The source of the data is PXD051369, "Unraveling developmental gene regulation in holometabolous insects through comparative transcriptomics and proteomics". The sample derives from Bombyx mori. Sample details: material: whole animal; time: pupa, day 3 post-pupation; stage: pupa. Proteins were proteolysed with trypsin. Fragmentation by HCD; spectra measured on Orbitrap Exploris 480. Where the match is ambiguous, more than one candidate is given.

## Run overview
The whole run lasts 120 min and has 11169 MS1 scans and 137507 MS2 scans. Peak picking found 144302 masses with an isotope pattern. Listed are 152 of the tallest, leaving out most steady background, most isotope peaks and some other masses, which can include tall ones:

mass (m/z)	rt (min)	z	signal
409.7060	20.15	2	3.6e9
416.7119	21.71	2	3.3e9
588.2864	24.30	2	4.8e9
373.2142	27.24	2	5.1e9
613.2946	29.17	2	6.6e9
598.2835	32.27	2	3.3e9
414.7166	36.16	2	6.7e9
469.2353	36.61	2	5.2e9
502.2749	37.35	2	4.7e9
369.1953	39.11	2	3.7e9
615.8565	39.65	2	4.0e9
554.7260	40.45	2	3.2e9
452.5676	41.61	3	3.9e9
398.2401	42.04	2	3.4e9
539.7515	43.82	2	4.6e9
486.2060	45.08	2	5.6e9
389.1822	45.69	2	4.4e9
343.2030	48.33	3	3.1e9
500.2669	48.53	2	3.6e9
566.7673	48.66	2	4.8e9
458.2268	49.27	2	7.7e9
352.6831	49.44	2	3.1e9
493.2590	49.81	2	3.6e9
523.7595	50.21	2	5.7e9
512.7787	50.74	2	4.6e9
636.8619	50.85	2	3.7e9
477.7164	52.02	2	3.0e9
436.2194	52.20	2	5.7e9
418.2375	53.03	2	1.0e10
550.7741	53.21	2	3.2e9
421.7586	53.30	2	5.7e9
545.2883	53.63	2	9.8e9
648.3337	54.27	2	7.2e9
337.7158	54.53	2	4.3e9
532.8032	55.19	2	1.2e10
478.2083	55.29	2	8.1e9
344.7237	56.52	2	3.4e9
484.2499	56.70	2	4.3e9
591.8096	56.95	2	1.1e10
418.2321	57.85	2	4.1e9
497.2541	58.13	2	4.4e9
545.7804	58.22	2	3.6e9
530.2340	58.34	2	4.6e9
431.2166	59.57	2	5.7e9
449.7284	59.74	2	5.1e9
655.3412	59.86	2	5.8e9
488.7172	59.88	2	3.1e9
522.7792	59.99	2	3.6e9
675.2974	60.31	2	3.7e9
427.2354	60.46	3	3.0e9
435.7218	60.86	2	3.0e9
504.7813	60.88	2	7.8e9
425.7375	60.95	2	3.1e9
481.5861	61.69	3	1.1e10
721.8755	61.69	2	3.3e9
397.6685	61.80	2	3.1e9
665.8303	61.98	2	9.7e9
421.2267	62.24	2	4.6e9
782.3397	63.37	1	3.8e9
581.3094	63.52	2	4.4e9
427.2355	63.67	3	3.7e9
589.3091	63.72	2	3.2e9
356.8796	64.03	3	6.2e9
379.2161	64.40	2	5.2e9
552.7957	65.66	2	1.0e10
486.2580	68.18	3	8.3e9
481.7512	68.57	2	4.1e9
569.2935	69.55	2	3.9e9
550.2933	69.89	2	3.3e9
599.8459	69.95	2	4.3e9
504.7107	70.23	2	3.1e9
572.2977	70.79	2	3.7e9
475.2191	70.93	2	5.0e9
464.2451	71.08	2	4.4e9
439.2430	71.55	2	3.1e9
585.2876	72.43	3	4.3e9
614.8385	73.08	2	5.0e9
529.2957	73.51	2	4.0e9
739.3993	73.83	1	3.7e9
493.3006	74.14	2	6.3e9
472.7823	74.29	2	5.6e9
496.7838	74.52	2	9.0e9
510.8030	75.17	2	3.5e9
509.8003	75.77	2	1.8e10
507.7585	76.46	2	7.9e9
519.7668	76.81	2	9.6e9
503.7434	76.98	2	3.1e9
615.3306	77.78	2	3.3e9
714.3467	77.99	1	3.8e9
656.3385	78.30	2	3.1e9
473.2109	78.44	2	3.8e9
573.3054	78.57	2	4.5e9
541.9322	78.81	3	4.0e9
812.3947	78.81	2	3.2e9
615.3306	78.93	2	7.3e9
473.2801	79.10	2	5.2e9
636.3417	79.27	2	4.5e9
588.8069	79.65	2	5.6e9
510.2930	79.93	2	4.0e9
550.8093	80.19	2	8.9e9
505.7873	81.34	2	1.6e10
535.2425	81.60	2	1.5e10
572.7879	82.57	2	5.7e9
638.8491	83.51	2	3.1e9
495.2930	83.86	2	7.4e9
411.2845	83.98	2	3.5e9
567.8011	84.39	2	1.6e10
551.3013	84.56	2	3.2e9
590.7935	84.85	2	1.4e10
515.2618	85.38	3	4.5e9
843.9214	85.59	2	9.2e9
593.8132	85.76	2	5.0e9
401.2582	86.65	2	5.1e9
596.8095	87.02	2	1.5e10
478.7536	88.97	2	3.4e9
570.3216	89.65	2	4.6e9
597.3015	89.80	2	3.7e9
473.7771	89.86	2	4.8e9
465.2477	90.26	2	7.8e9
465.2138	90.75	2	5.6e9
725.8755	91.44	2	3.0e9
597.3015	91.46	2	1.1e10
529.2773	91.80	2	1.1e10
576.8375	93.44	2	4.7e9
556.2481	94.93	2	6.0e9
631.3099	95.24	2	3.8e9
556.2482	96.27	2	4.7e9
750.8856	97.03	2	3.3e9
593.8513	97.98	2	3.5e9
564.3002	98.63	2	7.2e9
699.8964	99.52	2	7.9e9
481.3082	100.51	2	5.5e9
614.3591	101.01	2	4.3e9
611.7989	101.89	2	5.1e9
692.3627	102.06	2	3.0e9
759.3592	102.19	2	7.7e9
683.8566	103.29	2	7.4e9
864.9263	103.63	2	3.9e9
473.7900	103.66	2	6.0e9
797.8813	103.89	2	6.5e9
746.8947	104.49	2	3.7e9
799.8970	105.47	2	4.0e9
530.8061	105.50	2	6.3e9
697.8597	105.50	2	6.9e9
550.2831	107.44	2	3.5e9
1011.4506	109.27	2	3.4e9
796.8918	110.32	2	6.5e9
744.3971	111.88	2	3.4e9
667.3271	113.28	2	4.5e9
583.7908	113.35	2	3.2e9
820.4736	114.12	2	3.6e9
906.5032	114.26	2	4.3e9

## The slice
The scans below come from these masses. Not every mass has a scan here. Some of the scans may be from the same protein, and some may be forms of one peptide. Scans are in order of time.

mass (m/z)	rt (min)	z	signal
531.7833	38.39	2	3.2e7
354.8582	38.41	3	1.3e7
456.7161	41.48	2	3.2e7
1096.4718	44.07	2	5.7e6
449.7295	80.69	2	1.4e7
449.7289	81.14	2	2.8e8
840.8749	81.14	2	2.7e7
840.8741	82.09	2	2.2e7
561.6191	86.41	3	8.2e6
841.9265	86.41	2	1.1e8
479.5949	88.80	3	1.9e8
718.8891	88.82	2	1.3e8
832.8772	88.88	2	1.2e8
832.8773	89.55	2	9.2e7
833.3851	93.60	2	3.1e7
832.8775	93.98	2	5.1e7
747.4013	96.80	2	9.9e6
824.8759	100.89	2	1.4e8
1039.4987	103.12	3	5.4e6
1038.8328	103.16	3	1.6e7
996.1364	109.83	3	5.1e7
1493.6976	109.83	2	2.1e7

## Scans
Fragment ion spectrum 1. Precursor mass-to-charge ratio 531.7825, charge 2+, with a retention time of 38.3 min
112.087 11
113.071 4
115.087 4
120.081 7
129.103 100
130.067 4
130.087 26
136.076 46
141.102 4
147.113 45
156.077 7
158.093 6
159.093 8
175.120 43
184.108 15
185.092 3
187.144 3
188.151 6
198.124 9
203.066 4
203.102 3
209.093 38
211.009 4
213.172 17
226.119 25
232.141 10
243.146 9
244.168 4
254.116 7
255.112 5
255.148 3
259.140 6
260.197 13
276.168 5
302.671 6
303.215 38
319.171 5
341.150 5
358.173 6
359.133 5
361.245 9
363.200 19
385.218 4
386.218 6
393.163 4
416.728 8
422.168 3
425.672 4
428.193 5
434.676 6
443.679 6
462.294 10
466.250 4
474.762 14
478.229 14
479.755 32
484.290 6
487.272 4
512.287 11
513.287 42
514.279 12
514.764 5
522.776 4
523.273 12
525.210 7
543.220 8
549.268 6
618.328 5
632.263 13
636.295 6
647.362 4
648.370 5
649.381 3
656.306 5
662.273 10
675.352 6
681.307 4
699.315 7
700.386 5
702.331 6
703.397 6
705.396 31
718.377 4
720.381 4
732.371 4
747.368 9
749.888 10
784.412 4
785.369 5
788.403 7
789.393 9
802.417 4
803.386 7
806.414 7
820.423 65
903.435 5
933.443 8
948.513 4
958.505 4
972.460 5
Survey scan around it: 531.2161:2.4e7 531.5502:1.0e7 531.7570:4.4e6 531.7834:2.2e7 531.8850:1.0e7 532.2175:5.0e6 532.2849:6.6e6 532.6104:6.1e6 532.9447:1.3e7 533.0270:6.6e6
Peak identities: 147.113 is y_1; 260.197 is y_2; 361.245 is y_3; 462.294 is y_4; 648.370 is y_5; 705.396 is y_6; 820.423 is y_7; 948.513 is y_8; 474.762 is y_8++; 243.146 is b_2; 358.173 is b_3; 129.103 is y_1-H2O; 130.087 is y_1-NH3; 802.417 is y_7-H2O; 466.250 is y_8-NH3++; 226.119 is b_2-NH3; 341.150 is b_3-NH3; 522.776 is p-H2O++; 523.273 is p-NH3++; 359.133 is internal DGW; 159.093 is immonium W
First choice: NKDGWTTIK
Confidence: 0.99
Source protein: Multi-binding protein (BmMBP, Q0KKW8)

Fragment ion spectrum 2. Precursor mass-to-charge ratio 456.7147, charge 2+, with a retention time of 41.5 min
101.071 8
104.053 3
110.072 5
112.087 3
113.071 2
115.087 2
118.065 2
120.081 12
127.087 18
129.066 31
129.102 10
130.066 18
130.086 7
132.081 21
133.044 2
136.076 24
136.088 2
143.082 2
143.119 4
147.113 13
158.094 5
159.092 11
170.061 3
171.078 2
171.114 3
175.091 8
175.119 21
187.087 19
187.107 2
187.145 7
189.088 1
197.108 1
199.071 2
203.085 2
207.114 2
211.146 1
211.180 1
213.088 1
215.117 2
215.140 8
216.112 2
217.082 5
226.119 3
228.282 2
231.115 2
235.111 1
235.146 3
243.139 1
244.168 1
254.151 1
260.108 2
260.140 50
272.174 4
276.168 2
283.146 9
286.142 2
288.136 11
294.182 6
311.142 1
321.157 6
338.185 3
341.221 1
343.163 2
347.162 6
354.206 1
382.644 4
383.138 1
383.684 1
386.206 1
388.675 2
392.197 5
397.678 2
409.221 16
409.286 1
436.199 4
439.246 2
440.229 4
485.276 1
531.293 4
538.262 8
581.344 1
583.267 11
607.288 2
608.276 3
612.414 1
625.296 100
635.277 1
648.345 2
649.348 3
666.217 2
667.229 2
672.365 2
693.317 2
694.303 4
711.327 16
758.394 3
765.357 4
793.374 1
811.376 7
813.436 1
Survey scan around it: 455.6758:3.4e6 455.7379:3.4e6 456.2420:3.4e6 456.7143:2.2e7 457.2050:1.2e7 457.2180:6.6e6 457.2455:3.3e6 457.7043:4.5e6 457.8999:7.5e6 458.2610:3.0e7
Peak identities: 175.119 is y_1; 338.185 is y_2; 409.221 is y_3; 538.262 is y_4; 625.296 is y_5; 811.376 is y_6; 288.136 is b_2; 158.094 is y_1-NH3; 321.157 is y_2-NH3; 392.197 is y_3-NH3; 607.288 is y_5-H2O; 397.678 is y_6-NH3++; 260.140 is a_2; 189.088 is internal SE-CO; 199.071 is internal SE-H2O; 217.082 is internal SE; 112.087 is immonium R-NH3; 136.076 is immonium Y; 159.092 is immonium W
First choice: TWSEAYR
Confidence: 0.99
Source protein: Multi-binding protein (BmMBP, Q0KKW8)

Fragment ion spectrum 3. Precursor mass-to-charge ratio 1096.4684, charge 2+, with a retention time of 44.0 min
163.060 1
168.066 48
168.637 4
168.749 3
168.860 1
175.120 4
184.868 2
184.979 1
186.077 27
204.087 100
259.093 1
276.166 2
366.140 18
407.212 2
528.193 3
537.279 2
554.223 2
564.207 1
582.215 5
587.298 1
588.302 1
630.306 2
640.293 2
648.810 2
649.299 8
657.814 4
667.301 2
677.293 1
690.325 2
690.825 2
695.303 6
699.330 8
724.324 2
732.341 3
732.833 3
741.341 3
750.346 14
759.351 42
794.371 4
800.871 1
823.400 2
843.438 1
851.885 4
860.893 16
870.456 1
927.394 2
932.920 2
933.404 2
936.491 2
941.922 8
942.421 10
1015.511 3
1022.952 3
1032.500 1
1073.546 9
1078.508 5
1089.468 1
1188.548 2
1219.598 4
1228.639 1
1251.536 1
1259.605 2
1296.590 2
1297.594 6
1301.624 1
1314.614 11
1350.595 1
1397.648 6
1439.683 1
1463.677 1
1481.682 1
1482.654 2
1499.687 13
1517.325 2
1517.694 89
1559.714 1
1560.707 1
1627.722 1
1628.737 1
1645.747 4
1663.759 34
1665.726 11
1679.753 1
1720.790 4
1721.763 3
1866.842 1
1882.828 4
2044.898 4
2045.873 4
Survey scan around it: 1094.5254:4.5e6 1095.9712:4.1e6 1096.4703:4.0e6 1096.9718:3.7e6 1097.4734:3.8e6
Peak identities: 175.120 is y_1; 276.166 is y_2; 407.212 is y_3; 870.456 is y_7; 259.093 is b_2; 582.215 is b_5; 695.303 is b_6; 794.371 is b_7; 564.207 is b_5-H2O; 677.293 is b_6-H2O; 554.223 is a_5; 168.066 is ox HexNAc-2H2O; 186.077 is ox HexNAc-H2O; 204.087 is ox HexNAc; 366.140 is ox HexHexNAc; 528.193 is ox Hex2HexNAc; 657.814 is Y0++; 759.351 is Y1++; 860.893 is Y2++; 941.922 is Y3++; 1022.952 is Y4++; 1314.614 is Y0; 1517.694 is Y1; 1663.759 is Y1+Fuc; 1720.790 is Y2; 1866.842 is Y2+Fuc; 1882.828 is Y3; 2044.898 is Y4; 942.421 is Y3++ iso1
First choice: EEADHLVN[+876.3223]MTR selected as M+1
Confidence: 0.90
Source protein: Multi-binding protein (BmMBP, Q0KKW8)

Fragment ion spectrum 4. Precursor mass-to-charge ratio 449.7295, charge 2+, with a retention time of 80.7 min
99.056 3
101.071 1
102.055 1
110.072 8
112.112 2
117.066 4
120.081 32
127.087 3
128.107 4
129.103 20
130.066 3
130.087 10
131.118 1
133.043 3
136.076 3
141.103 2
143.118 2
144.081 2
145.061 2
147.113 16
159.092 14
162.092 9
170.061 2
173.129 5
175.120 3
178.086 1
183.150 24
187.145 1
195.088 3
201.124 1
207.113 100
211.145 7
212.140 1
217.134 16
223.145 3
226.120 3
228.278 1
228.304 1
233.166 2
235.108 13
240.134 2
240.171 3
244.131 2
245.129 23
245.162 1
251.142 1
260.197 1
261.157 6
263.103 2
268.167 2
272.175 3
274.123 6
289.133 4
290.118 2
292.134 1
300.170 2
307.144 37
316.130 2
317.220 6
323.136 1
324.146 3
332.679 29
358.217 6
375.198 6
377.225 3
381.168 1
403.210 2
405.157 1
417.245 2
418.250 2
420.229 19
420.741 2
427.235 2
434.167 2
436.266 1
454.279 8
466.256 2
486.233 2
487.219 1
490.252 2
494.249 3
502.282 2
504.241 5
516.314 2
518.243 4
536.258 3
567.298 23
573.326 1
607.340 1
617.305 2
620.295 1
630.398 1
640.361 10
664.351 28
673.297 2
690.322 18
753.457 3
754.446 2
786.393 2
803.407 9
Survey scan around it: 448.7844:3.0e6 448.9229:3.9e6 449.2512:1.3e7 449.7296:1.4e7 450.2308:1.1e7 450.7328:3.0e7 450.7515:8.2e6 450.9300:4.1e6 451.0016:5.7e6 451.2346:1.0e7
Peak identities: 147.113 is y_1; 307.144 is y_2; 420.229 is y_3; 567.298 is y_4; 664.351 is y_5; 332.679 is y_5++; 235.108 is b_2; 129.103 is y_1-H2O; 130.087 is y_1-NH3; 289.133 is y_2-H2O; 290.118 is y_2-NH3; 207.113 is a_2; 217.134 is internal FP-CO; 245.129 is internal FP; 274.123 is internal IC[+57.0215]; 518.243 is internal PFIC[+57.0215]; 120.081 is immonium F; 133.043 is immonium C(cam)
First choice: SFPFIC[+57.0215]K
Confidence: 0.95
Source protein: Multi-binding protein (BmMBP, Q0KKW8)

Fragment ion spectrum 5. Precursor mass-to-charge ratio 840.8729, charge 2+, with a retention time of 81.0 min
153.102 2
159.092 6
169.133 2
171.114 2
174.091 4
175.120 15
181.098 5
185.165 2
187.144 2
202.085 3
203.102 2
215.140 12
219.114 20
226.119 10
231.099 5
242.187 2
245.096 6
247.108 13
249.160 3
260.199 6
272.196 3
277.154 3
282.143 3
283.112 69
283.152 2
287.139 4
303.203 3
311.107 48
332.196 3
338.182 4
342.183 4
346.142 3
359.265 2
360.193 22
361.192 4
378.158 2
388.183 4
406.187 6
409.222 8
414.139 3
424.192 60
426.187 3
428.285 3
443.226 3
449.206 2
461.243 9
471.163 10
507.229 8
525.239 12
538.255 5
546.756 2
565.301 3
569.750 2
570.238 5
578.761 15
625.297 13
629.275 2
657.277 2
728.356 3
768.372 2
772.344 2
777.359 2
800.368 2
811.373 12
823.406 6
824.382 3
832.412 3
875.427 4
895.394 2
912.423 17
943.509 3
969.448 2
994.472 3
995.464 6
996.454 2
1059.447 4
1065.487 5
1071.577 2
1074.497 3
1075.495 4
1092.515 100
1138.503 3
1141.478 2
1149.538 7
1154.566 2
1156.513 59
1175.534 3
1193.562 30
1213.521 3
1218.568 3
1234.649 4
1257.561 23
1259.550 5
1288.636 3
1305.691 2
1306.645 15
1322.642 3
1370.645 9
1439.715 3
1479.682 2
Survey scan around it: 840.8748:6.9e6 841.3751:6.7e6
Relative to scan 2, the neutral mass is about 768.32 Da heavier. Shared peaks include that scan's y_1, y_2, y_3, y_5 and y_6.
Peak identities: 175.120 is y_1; 338.182 is y_2; 409.222 is y_3; 625.297 is y_5; 811.373 is y_6; 406.187 is y_6++; 912.423 is y_7; 1156.513 is y_9; 578.761 is y_9++; 1257.561 is y_10; 1370.645 is y_11; 311.107 is b_2; 424.192 is b_3; 525.239 is b_4; 895.394 is y_7-NH3; 995.464 is y_8-CH4SO; 1092.515 is y_9-CH4SO; 1138.503 is y_9-H2O; 569.750 is y_9-H2O++; 1193.562 is y_10-CH4SO; 1306.645 is y_11-CH4SO; 247.108 is b_2-CH4SO; 360.193 is b_3-CH4SO; 461.243 is b_4-CH4SO; 507.229 is b_4-H2O; 283.112 is a_2; 187.144 is internal LT-CO; 215.140 is internal LT; 245.096 is internal PM[+15.9949]; 249.160 is internal YL-CO; 277.154 is internal YL; 346.142 is internal TPM[+15.9949]; 159.092 is immonium W
First choice: M[+15.9949]YLTPM[+15.9949]TWSEAYR
Confidence: 0.99
Source protein: Multi-binding protein (BmMBP, Q0KKW8)

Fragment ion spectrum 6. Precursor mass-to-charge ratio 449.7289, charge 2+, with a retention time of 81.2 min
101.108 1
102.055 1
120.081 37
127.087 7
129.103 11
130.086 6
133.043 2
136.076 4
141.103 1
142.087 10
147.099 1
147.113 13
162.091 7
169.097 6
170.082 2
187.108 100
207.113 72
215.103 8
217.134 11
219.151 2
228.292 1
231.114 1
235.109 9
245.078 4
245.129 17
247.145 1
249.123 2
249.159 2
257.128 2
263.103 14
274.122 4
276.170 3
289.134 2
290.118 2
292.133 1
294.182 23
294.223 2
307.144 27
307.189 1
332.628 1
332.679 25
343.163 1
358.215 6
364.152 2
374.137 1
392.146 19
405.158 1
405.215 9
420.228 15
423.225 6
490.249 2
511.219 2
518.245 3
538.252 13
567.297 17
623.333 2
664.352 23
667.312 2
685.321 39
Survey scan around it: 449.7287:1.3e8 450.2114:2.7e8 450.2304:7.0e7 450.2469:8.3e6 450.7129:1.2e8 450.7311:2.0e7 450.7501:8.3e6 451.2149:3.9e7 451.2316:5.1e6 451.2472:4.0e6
The same precursor as scan 4. Recurring here: scan 4's b_2, y_1, y_2, y_3, y_4, y_5 and y_5++.
Peak identities: 147.113 is y_1; 307.144 is y_2; 420.228 is y_3; 567.297 is y_4; 664.352 is y_5; 332.679 is y_5++; 235.109 is b_2; 129.103 is y_1-H2O; 130.086 is y_1-NH3; 289.134 is y_2-H2O; 290.118 is y_2-NH3; 207.113 is a_2; 217.134 is internal FP-CO; 245.129 is internal FP; 274.122 is internal IC[+57.0215]; 358.215 is internal PFI; 518.245 is internal PFIC[+57.0215]; 101.108 is immonium K; 120.081 is immonium F; 133.043 is immonium C(cam)
First choice: SFPFIC[+57.0215]K
Confidence: 0.99
Source protein: Multi-binding protein (BmMBP, Q0KKW8)

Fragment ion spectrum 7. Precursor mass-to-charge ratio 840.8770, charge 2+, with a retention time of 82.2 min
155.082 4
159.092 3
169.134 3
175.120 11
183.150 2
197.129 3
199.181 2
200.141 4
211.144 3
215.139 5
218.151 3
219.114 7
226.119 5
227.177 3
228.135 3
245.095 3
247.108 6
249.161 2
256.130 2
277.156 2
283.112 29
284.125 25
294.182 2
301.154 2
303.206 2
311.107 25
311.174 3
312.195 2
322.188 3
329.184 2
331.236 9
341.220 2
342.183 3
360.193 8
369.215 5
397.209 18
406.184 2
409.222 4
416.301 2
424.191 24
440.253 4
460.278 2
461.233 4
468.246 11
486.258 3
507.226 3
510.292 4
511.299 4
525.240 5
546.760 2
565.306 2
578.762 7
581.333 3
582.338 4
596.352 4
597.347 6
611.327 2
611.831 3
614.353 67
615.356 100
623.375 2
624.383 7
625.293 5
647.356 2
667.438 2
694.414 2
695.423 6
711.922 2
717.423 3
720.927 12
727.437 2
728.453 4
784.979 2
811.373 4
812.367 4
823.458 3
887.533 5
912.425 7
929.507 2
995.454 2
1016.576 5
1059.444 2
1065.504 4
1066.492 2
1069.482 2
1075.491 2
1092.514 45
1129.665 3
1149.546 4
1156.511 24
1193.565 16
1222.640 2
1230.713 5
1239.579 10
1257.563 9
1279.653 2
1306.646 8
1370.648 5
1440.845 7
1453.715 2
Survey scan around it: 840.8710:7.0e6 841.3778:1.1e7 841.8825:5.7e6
The same precursor as scan 5. Shared peaks include scan 5's y_3, y_5, y_6, y_7, y_9, y_9++, y_10 and y_11.
Peak identities: 175.120 is y_1; 409.222 is y_3; 625.293 is y_5; 811.373 is y_6; 912.425 is y_7; 1156.511 is y_9; 578.762 is y_9++; 1257.563 is y_10; 1370.648 is y_11; 311.107 is b_2; 424.191 is b_3; 525.240 is b_4; 1092.514 is y_9-CH4SO; 546.760 is y_9-CH4SO++; 1193.565 is y_10-CH4SO; 1306.646 is y_11-CH4SO; 247.108 is b_2-CH4SO; 360.193 is b_3-CH4SO; 507.226 is b_4-H2O; 283.112 is a_2; 294.182 is internal LTP-H2O; 312.195 is internal LTP; 159.092 is immonium W
First choice: M[+15.9949]YLTPM[+15.9949]TWSEAYR
Confidence: 0.99
Source protein: Multi-binding protein (BmMBP, Q0KKW8)

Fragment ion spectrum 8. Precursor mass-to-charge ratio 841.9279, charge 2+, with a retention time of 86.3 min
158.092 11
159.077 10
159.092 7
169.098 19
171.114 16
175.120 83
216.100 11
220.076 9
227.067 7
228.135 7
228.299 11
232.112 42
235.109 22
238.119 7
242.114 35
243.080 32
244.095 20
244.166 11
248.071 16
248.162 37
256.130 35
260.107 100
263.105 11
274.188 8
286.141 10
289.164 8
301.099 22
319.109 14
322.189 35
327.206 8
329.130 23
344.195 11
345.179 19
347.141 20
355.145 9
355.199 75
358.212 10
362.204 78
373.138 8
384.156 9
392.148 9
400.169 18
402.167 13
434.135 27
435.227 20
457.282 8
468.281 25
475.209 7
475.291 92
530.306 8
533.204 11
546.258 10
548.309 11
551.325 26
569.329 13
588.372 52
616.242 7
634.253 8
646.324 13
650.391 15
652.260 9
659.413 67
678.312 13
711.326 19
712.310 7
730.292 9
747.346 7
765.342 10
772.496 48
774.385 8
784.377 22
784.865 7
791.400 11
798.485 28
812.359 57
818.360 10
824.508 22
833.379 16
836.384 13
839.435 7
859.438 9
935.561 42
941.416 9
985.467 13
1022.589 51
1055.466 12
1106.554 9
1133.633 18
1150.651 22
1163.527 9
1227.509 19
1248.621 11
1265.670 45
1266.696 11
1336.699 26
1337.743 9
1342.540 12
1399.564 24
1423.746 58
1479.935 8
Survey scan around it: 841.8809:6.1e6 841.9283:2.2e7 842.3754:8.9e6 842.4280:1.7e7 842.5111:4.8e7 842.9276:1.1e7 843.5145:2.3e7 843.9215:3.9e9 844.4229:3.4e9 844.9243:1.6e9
Peak identities: 248.162 is y_2; 362.204 is y_3; 475.291 is y_4; 588.372 is y_5; 659.413 is y_6; 772.496 is y_7; 935.561 is y_8; 468.281 is y_8++; 1022.589 is y_9; 1150.651 is y_10; 1265.670 is y_11; 1336.699 is y_12; 1423.746 is y_13; 260.107 is b_2; 347.141 is b_3; 533.204 is b_5; 344.195 is y_3-H2O; 345.179 is y_3-NH3; 457.282 is y_4-H2O; 1133.633 is y_10-NH3; 329.130 is b_3-H2O; 400.169 is b_4-H2O; 730.292 is b_7-H2O; 232.112 is a_2; 159.077 is internal SA; 216.100 is internal QS; 220.076 is internal C[+57.0215]S-CO; 228.135 is internal IN; 244.095 is internal DQ; 248.071 is internal C[+57.0215]S; 301.099 is internal C[+57.0215]SA-H2O; 319.109 is internal C[+57.0215]SA; 434.135 is internal C[+57.0215]SAD; 435.227 is internal SYLA
First choice: VC[+57.0215]SADQSYLAIINTK
Confidence: 0.99
Source protein: Multi-binding protein (BmMBP, Q0KKW8)

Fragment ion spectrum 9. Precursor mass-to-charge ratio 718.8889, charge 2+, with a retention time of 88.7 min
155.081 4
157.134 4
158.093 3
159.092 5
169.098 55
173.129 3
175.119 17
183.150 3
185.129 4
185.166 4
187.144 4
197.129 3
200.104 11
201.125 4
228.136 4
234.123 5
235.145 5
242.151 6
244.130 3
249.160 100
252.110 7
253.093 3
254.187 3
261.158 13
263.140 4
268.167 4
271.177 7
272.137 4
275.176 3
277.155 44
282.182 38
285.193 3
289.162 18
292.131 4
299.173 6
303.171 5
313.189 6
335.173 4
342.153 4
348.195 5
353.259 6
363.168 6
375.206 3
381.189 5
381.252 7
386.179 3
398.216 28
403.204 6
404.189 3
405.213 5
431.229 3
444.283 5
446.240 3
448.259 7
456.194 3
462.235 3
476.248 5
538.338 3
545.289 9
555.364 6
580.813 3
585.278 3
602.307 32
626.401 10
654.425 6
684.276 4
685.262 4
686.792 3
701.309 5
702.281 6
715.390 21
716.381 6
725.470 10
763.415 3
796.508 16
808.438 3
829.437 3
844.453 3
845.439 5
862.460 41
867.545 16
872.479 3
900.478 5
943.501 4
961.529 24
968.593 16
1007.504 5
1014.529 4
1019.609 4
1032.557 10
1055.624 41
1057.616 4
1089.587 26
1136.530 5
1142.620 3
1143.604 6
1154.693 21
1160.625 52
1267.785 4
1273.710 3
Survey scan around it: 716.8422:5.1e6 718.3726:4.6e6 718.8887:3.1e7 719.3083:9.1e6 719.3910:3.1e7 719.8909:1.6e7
Peak identities: 261.158 is y_2; 398.216 is y_3; 545.289 is y_4; 602.307 is y_5; 715.390 is y_6; 862.460 is y_7; 961.529 is y_8; 1032.557 is y_9; 1089.587 is y_10; 1160.625 is y_11; 580.813 is y_11++; 1273.710 is y_12; 277.155 is b_2; 348.195 is b_3; 405.213 is b_4; 476.248 is b_5; 244.130 is y_2-NH3; 381.189 is y_3-NH3; 585.278 is y_5-NH3; 845.439 is y_7-NH3; 1143.604 is y_11-NH3; 249.160 is a_2; 448.259 is a_5; 157.134 is internal LA-CO; 185.129 is internal LA; 200.104 is internal AGA; 228.136 is internal GAV; 242.151 is internal LAG; 252.110 is internal HN; 299.173 is internal AGAV; 313.189 is internal LAGA; 375.206 is internal GAVF
First choice: YLAGAVFLGFHNK
Confidence: 0.99
Source protein: Multi-binding protein (BmMBP, Q0KKW8)

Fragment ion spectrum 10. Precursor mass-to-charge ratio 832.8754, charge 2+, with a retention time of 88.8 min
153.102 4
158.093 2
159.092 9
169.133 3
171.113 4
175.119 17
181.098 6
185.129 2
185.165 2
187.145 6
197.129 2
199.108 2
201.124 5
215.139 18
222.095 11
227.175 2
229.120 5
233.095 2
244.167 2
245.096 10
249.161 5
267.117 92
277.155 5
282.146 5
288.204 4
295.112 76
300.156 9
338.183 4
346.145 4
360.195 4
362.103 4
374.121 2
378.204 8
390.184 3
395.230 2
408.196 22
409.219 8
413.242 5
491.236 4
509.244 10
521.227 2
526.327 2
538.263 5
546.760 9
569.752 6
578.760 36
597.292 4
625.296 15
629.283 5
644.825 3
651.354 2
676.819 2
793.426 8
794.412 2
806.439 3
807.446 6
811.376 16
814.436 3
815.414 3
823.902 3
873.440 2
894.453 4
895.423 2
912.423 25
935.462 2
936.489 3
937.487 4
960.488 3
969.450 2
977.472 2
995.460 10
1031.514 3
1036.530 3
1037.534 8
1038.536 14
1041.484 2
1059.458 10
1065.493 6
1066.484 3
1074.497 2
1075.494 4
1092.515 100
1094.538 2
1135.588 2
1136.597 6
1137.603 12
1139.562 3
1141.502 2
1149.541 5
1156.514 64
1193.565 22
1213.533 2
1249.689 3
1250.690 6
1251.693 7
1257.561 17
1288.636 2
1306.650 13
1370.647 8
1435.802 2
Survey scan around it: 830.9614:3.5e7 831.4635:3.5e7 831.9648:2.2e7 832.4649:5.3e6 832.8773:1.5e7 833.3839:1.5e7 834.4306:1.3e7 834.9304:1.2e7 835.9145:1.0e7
Against scan 5, the neutral mass is about 15.99 Da lighter. Shared peaks include scan 5's y_3, y_5, y_6, y_7, y_9, y_9++, y_10 and y_11. Moved by the same mass: that scan's b_2 to 295.112, b_3 to 408.196, b_4 to 509.244.
Peak identities: 175.119 is y_1; 338.183 is y_2; 409.219 is y_3; 538.263 is y_4; 625.296 is y_5; 811.376 is y_6; 912.423 is y_7; 1059.458 is y_8; 1156.514 is y_9; 578.760 is y_9++; 1257.561 is y_10; 629.283 is y_10++; 1370.647 is y_11; 295.112 is b_2; 408.196 is b_3; 509.244 is b_4; 158.093 is y_1-NH3; 995.460 is y_8-CH4SO; 1092.515 is y_9-CH4SO; 546.760 is y_9-CH4SO++; 569.752 is y_9-H2O++; 1193.565 is y_10-CH4SO; 1306.650 is y_11-CH4SO; 676.819 is y_11-H2O++; 390.184 is b_3-H2O; 491.236 is b_4-H2O; 267.117 is a_2; 171.113 is internal TP-CO; 181.098 is internal TP-H2O; 187.145 is internal LT-CO; 197.129 is internal LT-H2O; 199.108 is internal TP; 215.139 is internal LT; 245.096 is internal PM[+15.9949]; 249.161 is internal YL-CO; 277.155 is internal YL; 346.145 is internal TPM[+15.9949]; 360.195 is internal YLT-H2O; 378.204 is internal YLT; 159.092 is immonium W
First choice: MYLTPM[+15.9949]TWSEAYR
Confidence: 0.99
Source protein: Multi-binding protein (BmMBP, Q0KKW8)

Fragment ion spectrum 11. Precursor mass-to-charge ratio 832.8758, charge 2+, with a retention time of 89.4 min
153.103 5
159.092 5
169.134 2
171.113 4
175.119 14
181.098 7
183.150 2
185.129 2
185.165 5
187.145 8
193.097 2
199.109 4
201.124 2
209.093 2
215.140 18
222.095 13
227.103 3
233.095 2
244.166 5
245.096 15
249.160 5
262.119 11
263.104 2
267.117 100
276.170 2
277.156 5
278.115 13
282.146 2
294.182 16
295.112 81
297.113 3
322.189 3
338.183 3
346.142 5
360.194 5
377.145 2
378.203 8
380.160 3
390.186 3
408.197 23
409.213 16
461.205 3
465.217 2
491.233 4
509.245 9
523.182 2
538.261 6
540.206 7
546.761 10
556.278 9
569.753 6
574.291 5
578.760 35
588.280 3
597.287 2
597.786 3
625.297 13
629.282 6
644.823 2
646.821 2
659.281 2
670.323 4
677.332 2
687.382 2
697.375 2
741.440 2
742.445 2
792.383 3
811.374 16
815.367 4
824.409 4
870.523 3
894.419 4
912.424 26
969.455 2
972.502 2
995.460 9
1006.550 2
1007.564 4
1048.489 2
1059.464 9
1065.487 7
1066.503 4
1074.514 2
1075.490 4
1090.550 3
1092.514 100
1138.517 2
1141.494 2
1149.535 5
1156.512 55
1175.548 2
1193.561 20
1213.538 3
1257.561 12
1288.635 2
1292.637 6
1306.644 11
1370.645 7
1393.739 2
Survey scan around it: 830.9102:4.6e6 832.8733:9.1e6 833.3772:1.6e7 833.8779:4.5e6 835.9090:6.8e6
Same precursor as scan 10. The peaks in common include that scan's y_6, y_7, y_8, y_9, y_9++, y_10, y_10++ and y_11.
Peak identities: 175.119 is y_1; 338.183 is y_2; 538.261 is y_4; 625.297 is y_5; 811.374 is y_6; 912.424 is y_7; 1059.464 is y_8; 1156.512 is y_9; 578.760 is y_9++; 1257.561 is y_10; 629.282 is y_10++; 1370.645 is y_11; 295.112 is b_2; 408.197 is b_3; 509.245 is b_4; 894.419 is y_7-H2O; 995.460 is y_8-CH4SO; 1092.514 is y_9-CH4SO; 546.761 is y_9-CH4SO++; 569.753 is y_9-H2O++; 1193.561 is y_10-CH4SO; 597.287 is y_10-CH4SO++; 1306.644 is y_11-CH4SO; 390.186 is b_3-H2O; 491.233 is b_4-H2O; 588.280 is b_5-H2O; 267.117 is a_2; 171.113 is internal TP-CO; 181.098 is internal TP-H2O; 187.145 is internal LT-CO; 199.109 is internal TP; 215.140 is internal LT; 245.096 is internal PM[+15.9949]; 249.160 is internal YL-CO; 277.156 is internal YL; 346.142 is internal TPM[+15.9949]; 360.194 is internal YLT-H2O; 378.203 is internal YLT; 159.092 is immonium W; 597.786 is y_10-CH4SO++ iso1
First choice: MYLTPM[+15.9949]TWSEAYR
Confidence: 0.99
Source protein: Multi-binding protein (BmMBP, Q0KKW8)

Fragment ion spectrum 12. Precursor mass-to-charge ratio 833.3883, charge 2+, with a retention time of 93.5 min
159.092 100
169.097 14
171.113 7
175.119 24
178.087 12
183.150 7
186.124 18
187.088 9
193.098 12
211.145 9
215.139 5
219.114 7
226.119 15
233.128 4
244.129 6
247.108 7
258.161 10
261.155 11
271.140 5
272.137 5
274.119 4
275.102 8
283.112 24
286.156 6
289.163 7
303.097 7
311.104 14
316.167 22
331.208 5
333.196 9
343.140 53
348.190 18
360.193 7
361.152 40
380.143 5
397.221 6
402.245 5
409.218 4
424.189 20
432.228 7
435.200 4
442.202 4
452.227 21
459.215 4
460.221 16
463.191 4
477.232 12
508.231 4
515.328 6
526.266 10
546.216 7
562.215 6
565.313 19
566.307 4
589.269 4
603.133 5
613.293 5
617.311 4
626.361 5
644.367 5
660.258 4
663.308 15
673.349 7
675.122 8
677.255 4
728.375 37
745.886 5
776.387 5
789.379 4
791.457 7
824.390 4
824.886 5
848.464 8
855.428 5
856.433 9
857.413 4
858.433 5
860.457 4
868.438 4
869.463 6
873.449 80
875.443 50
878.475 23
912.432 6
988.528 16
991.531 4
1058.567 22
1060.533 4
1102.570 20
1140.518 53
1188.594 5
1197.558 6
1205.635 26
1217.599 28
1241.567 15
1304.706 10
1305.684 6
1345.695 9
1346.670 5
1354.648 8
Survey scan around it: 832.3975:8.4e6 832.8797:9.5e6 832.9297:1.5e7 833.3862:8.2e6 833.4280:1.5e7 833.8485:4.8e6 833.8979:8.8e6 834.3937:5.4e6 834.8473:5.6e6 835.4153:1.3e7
Peak identities: 175.119 is y_1; 409.218 is y_3; 912.432 is y_7; 1140.518 is y_9; 1241.567 is y_10; 1354.648 is y_11; 311.104 is b_2; 424.189 is b_3; 247.108 is b_2-CH4SO; 360.193 is b_3-CH4SO; 283.112 is a_2; 159.092 is immonium W
First choice: M[+15.9949]YLTPMTWSEAYR selected as M+1
Confidence: 0.30
Source protein: Multi-binding protein (BmMBP, Q0KKW8), if the peptide is right

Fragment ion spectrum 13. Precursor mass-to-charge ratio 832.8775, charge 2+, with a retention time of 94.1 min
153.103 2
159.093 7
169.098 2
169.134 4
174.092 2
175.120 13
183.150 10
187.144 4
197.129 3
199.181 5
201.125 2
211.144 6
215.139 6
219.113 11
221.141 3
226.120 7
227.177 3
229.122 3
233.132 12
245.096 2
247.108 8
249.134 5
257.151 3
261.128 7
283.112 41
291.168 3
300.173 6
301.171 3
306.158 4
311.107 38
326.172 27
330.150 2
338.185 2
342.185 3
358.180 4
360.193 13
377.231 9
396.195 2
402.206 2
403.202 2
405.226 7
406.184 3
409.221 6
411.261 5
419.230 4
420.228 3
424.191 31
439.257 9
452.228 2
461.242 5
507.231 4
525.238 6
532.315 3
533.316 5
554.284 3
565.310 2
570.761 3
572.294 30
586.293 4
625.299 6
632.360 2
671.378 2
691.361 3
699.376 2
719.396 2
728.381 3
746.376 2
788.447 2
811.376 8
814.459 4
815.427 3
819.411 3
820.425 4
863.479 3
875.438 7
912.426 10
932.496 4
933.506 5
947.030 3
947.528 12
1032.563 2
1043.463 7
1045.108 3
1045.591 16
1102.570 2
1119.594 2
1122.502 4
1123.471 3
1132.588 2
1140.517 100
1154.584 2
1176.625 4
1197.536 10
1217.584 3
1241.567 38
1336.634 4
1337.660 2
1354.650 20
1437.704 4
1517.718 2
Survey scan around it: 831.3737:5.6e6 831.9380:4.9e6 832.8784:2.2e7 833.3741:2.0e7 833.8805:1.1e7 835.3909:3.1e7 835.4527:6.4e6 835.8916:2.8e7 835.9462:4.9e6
The same precursor as scan 11, but 5 min later. A modification may sit on another residue here, which would move the fragments between the two sites. Recurring here: scan 11's y_1, y_2, y_5, y_6 and y_7.
Peak identities: 175.120 is y_1; 338.185 is y_2; 409.221 is y_3; 625.299 is y_5; 811.376 is y_6; 912.426 is y_7; 1043.463 is y_8; 1140.517 is y_9; 570.761 is y_9++; 1241.567 is y_10; 1354.650 is y_11; 1517.718 is y_12; 311.107 is b_2; 424.191 is b_3; 525.238 is b_4; 1122.502 is y_9-H2O; 1336.634 is y_11-H2O; 247.108 is b_2-CH4SO; 360.193 is b_3-CH4SO; 461.242 is b_4-CH4SO; 507.231 is b_4-H2O; 283.112 is a_2; 396.195 is a_3; 187.144 is internal LT-CO; 197.129 is internal LT-H2O; 215.139 is internal LT; 330.150 is internal TPM; 159.093 is immonium W
First choice: M[+15.9949]YLTPMTWSEAYR
Confidence: 0.99
Source protein: Multi-binding protein (BmMBP, Q0KKW8)

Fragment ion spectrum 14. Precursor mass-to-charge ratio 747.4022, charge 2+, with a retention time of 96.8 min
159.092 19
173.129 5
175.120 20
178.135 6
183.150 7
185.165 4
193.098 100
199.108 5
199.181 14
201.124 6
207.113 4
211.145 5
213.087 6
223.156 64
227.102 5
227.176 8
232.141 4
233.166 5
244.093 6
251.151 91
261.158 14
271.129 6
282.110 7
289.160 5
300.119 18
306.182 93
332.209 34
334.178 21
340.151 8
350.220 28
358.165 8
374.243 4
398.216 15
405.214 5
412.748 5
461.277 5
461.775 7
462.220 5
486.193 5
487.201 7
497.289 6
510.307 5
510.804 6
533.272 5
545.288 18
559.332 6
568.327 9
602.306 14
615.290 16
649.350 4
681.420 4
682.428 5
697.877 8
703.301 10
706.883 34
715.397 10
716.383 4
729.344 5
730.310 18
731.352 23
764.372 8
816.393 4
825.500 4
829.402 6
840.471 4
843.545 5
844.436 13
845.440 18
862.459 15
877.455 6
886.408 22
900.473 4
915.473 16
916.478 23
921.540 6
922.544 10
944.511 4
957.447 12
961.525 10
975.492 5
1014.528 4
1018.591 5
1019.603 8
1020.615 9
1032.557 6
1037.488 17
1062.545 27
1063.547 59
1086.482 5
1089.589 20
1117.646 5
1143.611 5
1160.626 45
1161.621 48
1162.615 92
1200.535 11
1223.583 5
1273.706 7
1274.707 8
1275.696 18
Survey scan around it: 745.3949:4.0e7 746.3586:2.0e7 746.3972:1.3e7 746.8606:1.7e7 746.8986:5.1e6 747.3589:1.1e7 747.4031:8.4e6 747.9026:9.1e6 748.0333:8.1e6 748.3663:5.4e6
Against scan 9, this peptide measures about 57.03 Da heavier. The peaks in common include scan 9's y_5, y_6, y_7, y_8, y_9, y_10, y_11 and y_12. Shifted by that mass: that scan's b_2 to 334.178, b_3 to 405.214, b_5 to 533.272.
Peak identities: 261.158 is y_2; 398.216 is y_3; 545.288 is y_4; 602.306 is y_5; 715.397 is y_6; 862.459 is y_7; 961.525 is y_8; 1032.557 is y_9; 1089.589 is y_10; 1160.626 is y_11; 1273.706 is y_12; 334.178 is b_2; 405.214 is b_3; 533.272 is b_5; 845.440 is y_7-NH3; 944.511 is y_8-NH3; 1143.611 is y_11-NH3; 193.098 is a_1; 306.182 is a_2; 1161.621 is y_11 iso1; 1274.707 is y_12 iso1
First choice: [+57.0215]-YLAGAVFLGFHNK
Confidence: 0.85
Source protein: Multi-binding protein (BmMBP, Q0KKW8)

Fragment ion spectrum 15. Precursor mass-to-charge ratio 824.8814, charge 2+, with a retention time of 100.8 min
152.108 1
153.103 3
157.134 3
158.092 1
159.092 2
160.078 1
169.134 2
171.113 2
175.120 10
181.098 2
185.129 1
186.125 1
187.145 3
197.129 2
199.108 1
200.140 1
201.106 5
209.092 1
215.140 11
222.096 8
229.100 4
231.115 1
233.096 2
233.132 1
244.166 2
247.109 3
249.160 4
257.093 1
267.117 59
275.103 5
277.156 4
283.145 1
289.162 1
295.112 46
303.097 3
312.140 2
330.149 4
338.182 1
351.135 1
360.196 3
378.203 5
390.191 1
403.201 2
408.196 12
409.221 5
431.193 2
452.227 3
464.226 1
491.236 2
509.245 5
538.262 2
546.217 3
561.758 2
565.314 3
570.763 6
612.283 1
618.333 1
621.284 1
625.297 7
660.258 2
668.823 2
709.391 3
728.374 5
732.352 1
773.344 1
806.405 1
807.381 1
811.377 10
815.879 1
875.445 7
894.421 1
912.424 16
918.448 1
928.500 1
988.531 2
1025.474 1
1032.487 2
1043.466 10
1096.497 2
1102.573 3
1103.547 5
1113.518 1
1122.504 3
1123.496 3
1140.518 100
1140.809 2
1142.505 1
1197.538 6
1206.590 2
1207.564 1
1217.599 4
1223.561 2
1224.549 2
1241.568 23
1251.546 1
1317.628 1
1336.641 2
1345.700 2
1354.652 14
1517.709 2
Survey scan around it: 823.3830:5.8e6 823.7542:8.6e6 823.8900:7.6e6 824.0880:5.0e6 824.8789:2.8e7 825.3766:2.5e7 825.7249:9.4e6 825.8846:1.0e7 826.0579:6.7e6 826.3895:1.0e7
Against scan 10, the neutral mass is about 15.99 Da lighter. Recurring here: that scan's b_4, y_1, y_2, y_3, y_4, y_5, y_6 and y_7. Shifted by that mass, divided by the ion's charge: scan 10's y_8 to 1043.466, y_9 to 1140.518, y_9++ to 570.763, y_10 to 1241.568, y_10++ to 621.284.
Peak identities: 175.120 is y_1; 338.182 is y_2; 409.221 is y_3; 538.262 is y_4; 625.297 is y_5; 811.377 is y_6; 912.424 is y_7; 1043.466 is y_8; 1140.518 is y_9; 570.763 is y_9++; 1241.568 is y_10; 621.284 is y_10++; 1354.652 is y_11; 1517.709 is y_12; 295.112 is b_2; 408.196 is b_3; 509.245 is b_4; 158.092 is y_1-NH3; 894.421 is y_7-H2O; 1122.504 is y_9-H2O; 1123.496 is y_9-NH3; 561.758 is y_9-H2O++; 1223.561 is y_10-H2O; 1224.549 is y_10-NH3; 612.283 is y_10-H2O++; 1336.641 is y_11-H2O; 668.823 is y_11-H2O++; 491.236 is b_4-H2O; 267.117 is a_2; 815.879 is p-H2O++; 171.113 is internal TP-CO; 181.098 is internal TP-H2O; 187.145 is internal LT-CO; 197.129 is internal LT-H2O; 199.108 is internal TP; 201.106 is internal PM-CO; 215.140 is internal LT; 229.100 is internal PM; 233.096 is internal MT; 249.160 is internal YL-CO; 277.156 is internal YL; 312.140 is internal TPM-H2O; 330.149 is internal TPM; 378.203 is internal YLT; 159.092 is immonium W
First choice: MYLTPMTWSEAYR
Confidence: 0.99
Source protein: Multi-binding protein (BmMBP, Q0KKW8)

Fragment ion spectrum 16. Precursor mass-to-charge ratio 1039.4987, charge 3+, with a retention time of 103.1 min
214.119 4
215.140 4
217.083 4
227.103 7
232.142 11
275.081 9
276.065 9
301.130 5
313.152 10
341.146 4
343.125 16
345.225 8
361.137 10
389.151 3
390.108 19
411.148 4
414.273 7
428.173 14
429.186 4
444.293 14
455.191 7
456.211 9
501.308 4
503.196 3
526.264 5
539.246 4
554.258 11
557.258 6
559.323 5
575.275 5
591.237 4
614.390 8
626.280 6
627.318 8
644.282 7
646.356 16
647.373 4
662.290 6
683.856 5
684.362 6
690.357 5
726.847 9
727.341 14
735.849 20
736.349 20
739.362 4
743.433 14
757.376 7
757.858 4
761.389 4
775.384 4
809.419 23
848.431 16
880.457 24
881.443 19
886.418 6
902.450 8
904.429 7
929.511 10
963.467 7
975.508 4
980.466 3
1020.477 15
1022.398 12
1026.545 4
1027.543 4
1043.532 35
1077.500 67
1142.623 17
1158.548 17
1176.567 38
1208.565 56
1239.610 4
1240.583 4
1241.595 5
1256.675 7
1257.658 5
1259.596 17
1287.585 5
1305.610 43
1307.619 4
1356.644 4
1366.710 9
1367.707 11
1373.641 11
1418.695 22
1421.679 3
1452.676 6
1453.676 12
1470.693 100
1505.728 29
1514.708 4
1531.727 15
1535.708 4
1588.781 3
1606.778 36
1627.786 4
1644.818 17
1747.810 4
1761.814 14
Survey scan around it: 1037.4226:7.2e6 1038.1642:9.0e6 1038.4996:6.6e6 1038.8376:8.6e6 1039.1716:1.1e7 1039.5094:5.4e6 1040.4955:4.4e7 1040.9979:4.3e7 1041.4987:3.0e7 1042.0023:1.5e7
Peak identities: 232.142 is y_2; 345.225 is y_3; 444.293 is y_4; 559.323 is y_5; 646.356 is y_6; 809.419 is y_7; 880.457 is y_8; 1158.548 is y_10; 1259.596 is y_11; 1373.641 is y_12; 1470.693 is y_13; 735.849 is y_13++; 414.273 is b_4; 501.308 is b_5; 614.390 is b_6; 743.433 is b_7; 929.511 is b_8; 1142.623 is b_10; 1256.675 is b_11; 1531.727 is b_13; 1644.818 is b_14; 1241.595 is y_11-H2O; 1452.676 is y_13-H2O; 1453.676 is y_13-NH3; 726.847 is y_13-H2O++; 727.341 is y_13-NH3++; 1514.708 is b_13-NH3; 757.858 is b_13-NH3++; 1627.786 is b_14-NH3; 313.152 is internal PNT; 389.151 is internal C[+57.0215]DI; 390.108 is internal NC[+57.0215]D; 503.196 is internal NC[+57.0215]DI; 736.349 is y_13++ iso1
First choice: KTLASLEWNVNC[+57.0215]DIPNTDYAYSDVLGR selected as M+2
Confidence: 0.98
Source protein: Multi-binding protein (BmMBP, Q0KKW8)

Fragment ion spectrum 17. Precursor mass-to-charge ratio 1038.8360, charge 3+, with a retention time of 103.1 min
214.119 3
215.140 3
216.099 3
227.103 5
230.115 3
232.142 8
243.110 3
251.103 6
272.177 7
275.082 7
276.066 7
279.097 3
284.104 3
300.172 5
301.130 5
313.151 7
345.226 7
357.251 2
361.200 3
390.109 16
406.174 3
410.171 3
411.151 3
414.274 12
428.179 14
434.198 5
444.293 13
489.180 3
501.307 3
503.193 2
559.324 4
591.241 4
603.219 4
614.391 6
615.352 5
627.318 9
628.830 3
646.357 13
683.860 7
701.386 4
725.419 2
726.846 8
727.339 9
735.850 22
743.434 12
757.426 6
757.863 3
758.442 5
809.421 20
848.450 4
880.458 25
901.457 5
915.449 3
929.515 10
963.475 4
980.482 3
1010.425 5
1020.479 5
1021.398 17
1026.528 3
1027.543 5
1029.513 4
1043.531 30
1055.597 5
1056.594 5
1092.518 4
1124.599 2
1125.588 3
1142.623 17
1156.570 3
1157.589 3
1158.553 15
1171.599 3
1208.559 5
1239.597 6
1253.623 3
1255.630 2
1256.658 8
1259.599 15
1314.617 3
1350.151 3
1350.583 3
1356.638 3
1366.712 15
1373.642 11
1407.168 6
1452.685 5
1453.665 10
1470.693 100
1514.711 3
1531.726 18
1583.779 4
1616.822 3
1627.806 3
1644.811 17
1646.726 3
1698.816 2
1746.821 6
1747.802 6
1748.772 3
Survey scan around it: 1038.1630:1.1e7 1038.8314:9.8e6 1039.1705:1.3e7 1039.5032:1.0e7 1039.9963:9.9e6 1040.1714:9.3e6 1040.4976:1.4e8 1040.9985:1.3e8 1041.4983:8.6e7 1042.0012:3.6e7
Peak identities: 232.142 is y_2; 345.226 is y_3; 444.293 is y_4; 559.324 is y_5; 646.357 is y_6; 809.421 is y_7; 880.458 is y_8; 1043.531 is y_9; 1158.553 is y_10; 1259.599 is y_11; 1373.642 is y_12; 1470.693 is y_13; 735.850 is y_13++; 1583.779 is y_14; 1698.816 is y_15; 414.274 is b_4; 501.307 is b_5; 614.391 is b_6; 743.434 is b_7; 929.515 is b_8; 1142.623 is b_10; 1256.658 is b_11; 1531.726 is b_13; 1644.811 is b_14; 1452.685 is y_13-H2O; 1453.665 is y_13-NH3; 726.846 is y_13-H2O++; 727.339 is y_13-NH3++; 725.419 is b_7-H2O; 1026.528 is b_9-NH3; 1125.588 is b_10-NH3; 1514.711 is b_13-NH3; 757.863 is b_13-NH3++; 1627.806 is b_14-NH3; 1616.822 is a_14; 214.119 is internal NV; 215.140 is internal TL; 216.099 is internal NT; 251.103 is internal YS; 275.082 is internal NC[+57.0215]; 276.066 is internal C[+57.0215]D; 279.097 is internal DY; 301.130 is internal WN; 313.151 is internal PNT; 390.109 is internal NC[+57.0215]D; 428.179 is internal PNTD; 489.180 is internal VNC[+57.0215]D; 503.193 is internal NC[+57.0215]DI; 591.241 is internal PNTDY
First choice: KTLASLEWNVNC[+57.0215]DIPNTDYAYSDVLGR
Confidence: 0.99
Source protein: Multi-binding protein (BmMBP, Q0KKW8)

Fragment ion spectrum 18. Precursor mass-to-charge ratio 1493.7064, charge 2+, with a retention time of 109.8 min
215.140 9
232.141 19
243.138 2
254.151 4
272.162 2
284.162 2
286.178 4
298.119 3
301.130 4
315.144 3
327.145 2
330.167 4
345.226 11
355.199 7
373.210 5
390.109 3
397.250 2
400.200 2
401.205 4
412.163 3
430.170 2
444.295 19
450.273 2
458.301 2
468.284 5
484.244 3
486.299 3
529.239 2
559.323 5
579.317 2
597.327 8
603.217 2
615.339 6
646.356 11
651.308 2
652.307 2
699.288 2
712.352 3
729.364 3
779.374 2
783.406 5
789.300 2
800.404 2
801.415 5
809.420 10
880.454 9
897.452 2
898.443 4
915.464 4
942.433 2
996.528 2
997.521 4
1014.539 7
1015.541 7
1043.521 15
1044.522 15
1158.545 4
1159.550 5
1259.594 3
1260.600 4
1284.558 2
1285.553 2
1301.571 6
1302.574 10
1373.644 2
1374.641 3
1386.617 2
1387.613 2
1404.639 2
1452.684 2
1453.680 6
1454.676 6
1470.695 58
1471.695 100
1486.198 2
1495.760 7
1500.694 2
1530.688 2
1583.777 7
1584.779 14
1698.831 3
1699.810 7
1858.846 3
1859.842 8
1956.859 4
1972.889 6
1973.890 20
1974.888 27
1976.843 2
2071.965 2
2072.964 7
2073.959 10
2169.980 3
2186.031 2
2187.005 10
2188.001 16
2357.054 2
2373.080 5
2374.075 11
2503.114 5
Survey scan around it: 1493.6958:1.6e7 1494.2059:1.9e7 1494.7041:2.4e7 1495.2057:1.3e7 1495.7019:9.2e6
Compared with scan 17, the neutral mass is about 128.09 Da lighter. The peaks in common include scan 17's y_7, y_8, y_9, y_10, y_11, y_12, y_13 and y_14. Shifted by that mass: that scan's b_4 to 286.178 (b_3 here), b_5 to 373.210 (b_4 here), b_6 to 486.299 (b_5 here), b_7 to 615.339 (b_6 here), b_8 to 801.415 (b_7 here).
Peak identities: 232.141 is y_2; 345.226 is y_3; 444.295 is y_4; 559.323 is y_5; 646.356 is y_6; 809.420 is y_7; 880.454 is y_8; 1043.521 is y_9; 1158.545 is y_10; 1259.594 is y_11; 1373.644 is y_12; 1470.695 is y_13; 1583.777 is y_14; 1858.846 is y_16; 1972.889 is y_17; 2071.965 is y_18; 215.140 is b_2; 286.178 is b_3; 373.210 is b_4; 486.299 is b_5; 615.339 is b_6; 801.415 is b_7; 915.464 is b_8; 1014.539 is b_9; 1452.684 is y_13-H2O; 1453.680 is y_13-NH3; 355.199 is b_4-H2O; 468.284 is b_5-H2O; 597.327 is b_6-H2O; 783.406 is b_7-H2O; 897.452 is b_8-H2O; 898.443 is b_8-NH3; 996.528 is b_9-H2O; 458.301 is a_5; 254.151 is internal LAS-H2O; 272.162 is internal LAS; 330.167 is internal SLE; 390.109 is internal NC[+57.0215]D; 400.200 is internal WNV; 401.205 is internal ASLE; 529.239 is internal EWNV; 1015.541 is b_9 iso1; 1044.522 is y_9 iso1; 1159.550 is y_10 iso1; 1260.600 is y_11 iso1; 1374.641 is y_12 iso1; 1454.676 is y_13-NH3 iso1; 1471.695 is y_13 iso1
First choice: TLASLEWNVNC[+57.0215]DIPNTDYAYSDVLGR
Confidence: 0.99
Source protein: Multi-binding protein (BmMBP, Q0KKW8)

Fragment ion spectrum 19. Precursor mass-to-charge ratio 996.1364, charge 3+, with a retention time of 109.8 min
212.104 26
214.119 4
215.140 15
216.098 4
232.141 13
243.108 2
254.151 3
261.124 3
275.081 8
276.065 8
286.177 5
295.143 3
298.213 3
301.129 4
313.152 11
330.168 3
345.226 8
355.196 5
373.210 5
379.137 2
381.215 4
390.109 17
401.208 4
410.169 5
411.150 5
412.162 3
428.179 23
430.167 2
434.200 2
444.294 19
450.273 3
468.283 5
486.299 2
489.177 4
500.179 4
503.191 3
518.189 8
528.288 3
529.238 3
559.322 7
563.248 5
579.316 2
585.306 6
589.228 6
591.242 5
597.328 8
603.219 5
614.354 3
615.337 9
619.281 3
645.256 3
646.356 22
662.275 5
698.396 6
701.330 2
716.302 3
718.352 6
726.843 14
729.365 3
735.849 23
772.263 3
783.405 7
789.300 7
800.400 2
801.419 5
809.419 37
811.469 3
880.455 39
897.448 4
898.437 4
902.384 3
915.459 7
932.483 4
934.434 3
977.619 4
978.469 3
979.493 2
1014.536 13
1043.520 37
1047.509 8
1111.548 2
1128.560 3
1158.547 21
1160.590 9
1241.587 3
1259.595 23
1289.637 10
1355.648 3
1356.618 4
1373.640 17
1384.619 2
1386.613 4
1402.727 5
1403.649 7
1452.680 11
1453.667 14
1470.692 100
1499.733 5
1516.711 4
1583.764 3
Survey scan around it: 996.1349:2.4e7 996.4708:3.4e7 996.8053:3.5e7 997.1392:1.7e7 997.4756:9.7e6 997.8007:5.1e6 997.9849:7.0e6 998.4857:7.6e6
Same neutral mass as scan 18, in a different charge state and at about the same time. Recurring here: that scan's y_7, y_8, y_9, y_10, y_11, y_12, y_13 and y_14.
Peak identities: 232.141 is y_2; 345.226 is y_3; 444.294 is y_4; 559.322 is y_5; 646.356 is y_6; 809.419 is y_7; 880.455 is y_8; 1043.520 is y_9; 1158.547 is y_10; 1259.595 is y_11; 1373.640 is y_12; 1470.692 is y_13; 735.849 is y_13++; 1583.764 is y_14; 215.140 is b_2; 286.177 is b_3; 373.210 is b_4; 486.299 is b_5; 615.337 is b_6; 801.419 is b_7; 915.459 is b_8; 1014.536 is b_9; 1516.711 is b_13; 1241.587 is y_11-H2O; 1356.618 is y_12-NH3; 1452.680 is y_13-H2O; 1453.667 is y_13-NH3; 726.843 is y_13-H2O++; 355.196 is b_4-H2O; 468.283 is b_5-H2O; 597.328 is b_6-H2O; 783.405 is b_7-H2O; 897.448 is b_8-H2O; 898.437 is b_8-NH3; 1111.548 is b_10-NH3; 212.104 is internal PN; 214.119 is internal NV; 216.098 is internal NT; 275.081 is internal NC[+57.0215]; 276.065 is internal C[+57.0215]D; 295.143 is internal PNT-H2O; 301.129 is internal WN; 313.152 is internal PNT; 330.168 is internal SLE; 390.109 is internal NC[+57.0215]D; 428.179 is internal PNTD; 489.177 is internal VNC[+57.0215]D; 503.191 is internal NC[+57.0215]DI; 591.242 is internal PNTDY
First choice: TLASLEWNVNC[+57.0215]DIPNTDYAYSDVLGR
Confidence: 0.99
Source protein: Multi-binding protein (BmMBP, Q0KKW8)

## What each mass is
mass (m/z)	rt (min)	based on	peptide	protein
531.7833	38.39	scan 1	NKDGWTTIK	BmMBP
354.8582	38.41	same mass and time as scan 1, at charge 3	NKDGWTTIK	BmMBP
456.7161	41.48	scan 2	TWSEAYR	BmMBP
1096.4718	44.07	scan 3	EEADHLVN[+876.3223]MTR selected as M+1	BmMBP
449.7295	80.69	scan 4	SFPFIC[+57.0215]K	BmMBP
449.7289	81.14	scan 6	SFPFIC[+57.0215]K	BmMBP
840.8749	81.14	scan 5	M[+15.9949]YLTPM[+15.9949]TWSEAYR	BmMBP
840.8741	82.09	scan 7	M[+15.9949]YLTPM[+15.9949]TWSEAYR	BmMBP
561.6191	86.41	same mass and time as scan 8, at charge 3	VC[+57.0215]SADQSYLAIINTK	BmMBP
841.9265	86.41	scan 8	VC[+57.0215]SADQSYLAIINTK	BmMBP
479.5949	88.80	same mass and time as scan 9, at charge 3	YLAGAVFLGFHNK	BmMBP
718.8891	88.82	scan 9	YLAGAVFLGFHNK	BmMBP
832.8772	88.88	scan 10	MYLTPM[+15.9949]TWSEAYR	BmMBP
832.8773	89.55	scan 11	MYLTPM[+15.9949]TWSEAYR	BmMBP
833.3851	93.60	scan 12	M[+15.9949]YLTPMTWSEAYR selected as M+1 (only a guess)	BmMBP, if the peptide is right
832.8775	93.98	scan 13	M[+15.9949]YLTPMTWSEAYR	BmMBP
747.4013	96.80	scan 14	[+57.0215]-YLAGAVFLGFHNK	BmMBP
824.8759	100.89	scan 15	MYLTPMTWSEAYR	BmMBP
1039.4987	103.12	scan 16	KTLASLEWNVNC[+57.0215]DIPNTDYAYSDVLGR selected as M+2	BmMBP
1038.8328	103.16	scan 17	KTLASLEWNVNC[+57.0215]DIPNTDYAYSDVLGR	BmMBP
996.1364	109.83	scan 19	TLASLEWNVNC[+57.0215]DIPNTDYAYSDVLGR	BmMBP
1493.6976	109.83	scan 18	TLASLEWNVNC[+57.0215]DIPNTDYAYSDVLGR	BmMBP

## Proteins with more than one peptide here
- Scans 1, 2, 3, 4, 5, 6, 7, 8, 9, 10, 11, 13, 14, 15, 16, 17, 18 and 19: 9 peptides of Multi-binding protein (BmMBP, Q0KKW8). These scans cover residues 151-184, 188-226 and 237-258 of its 318 residues. Scan 12 may belong here too.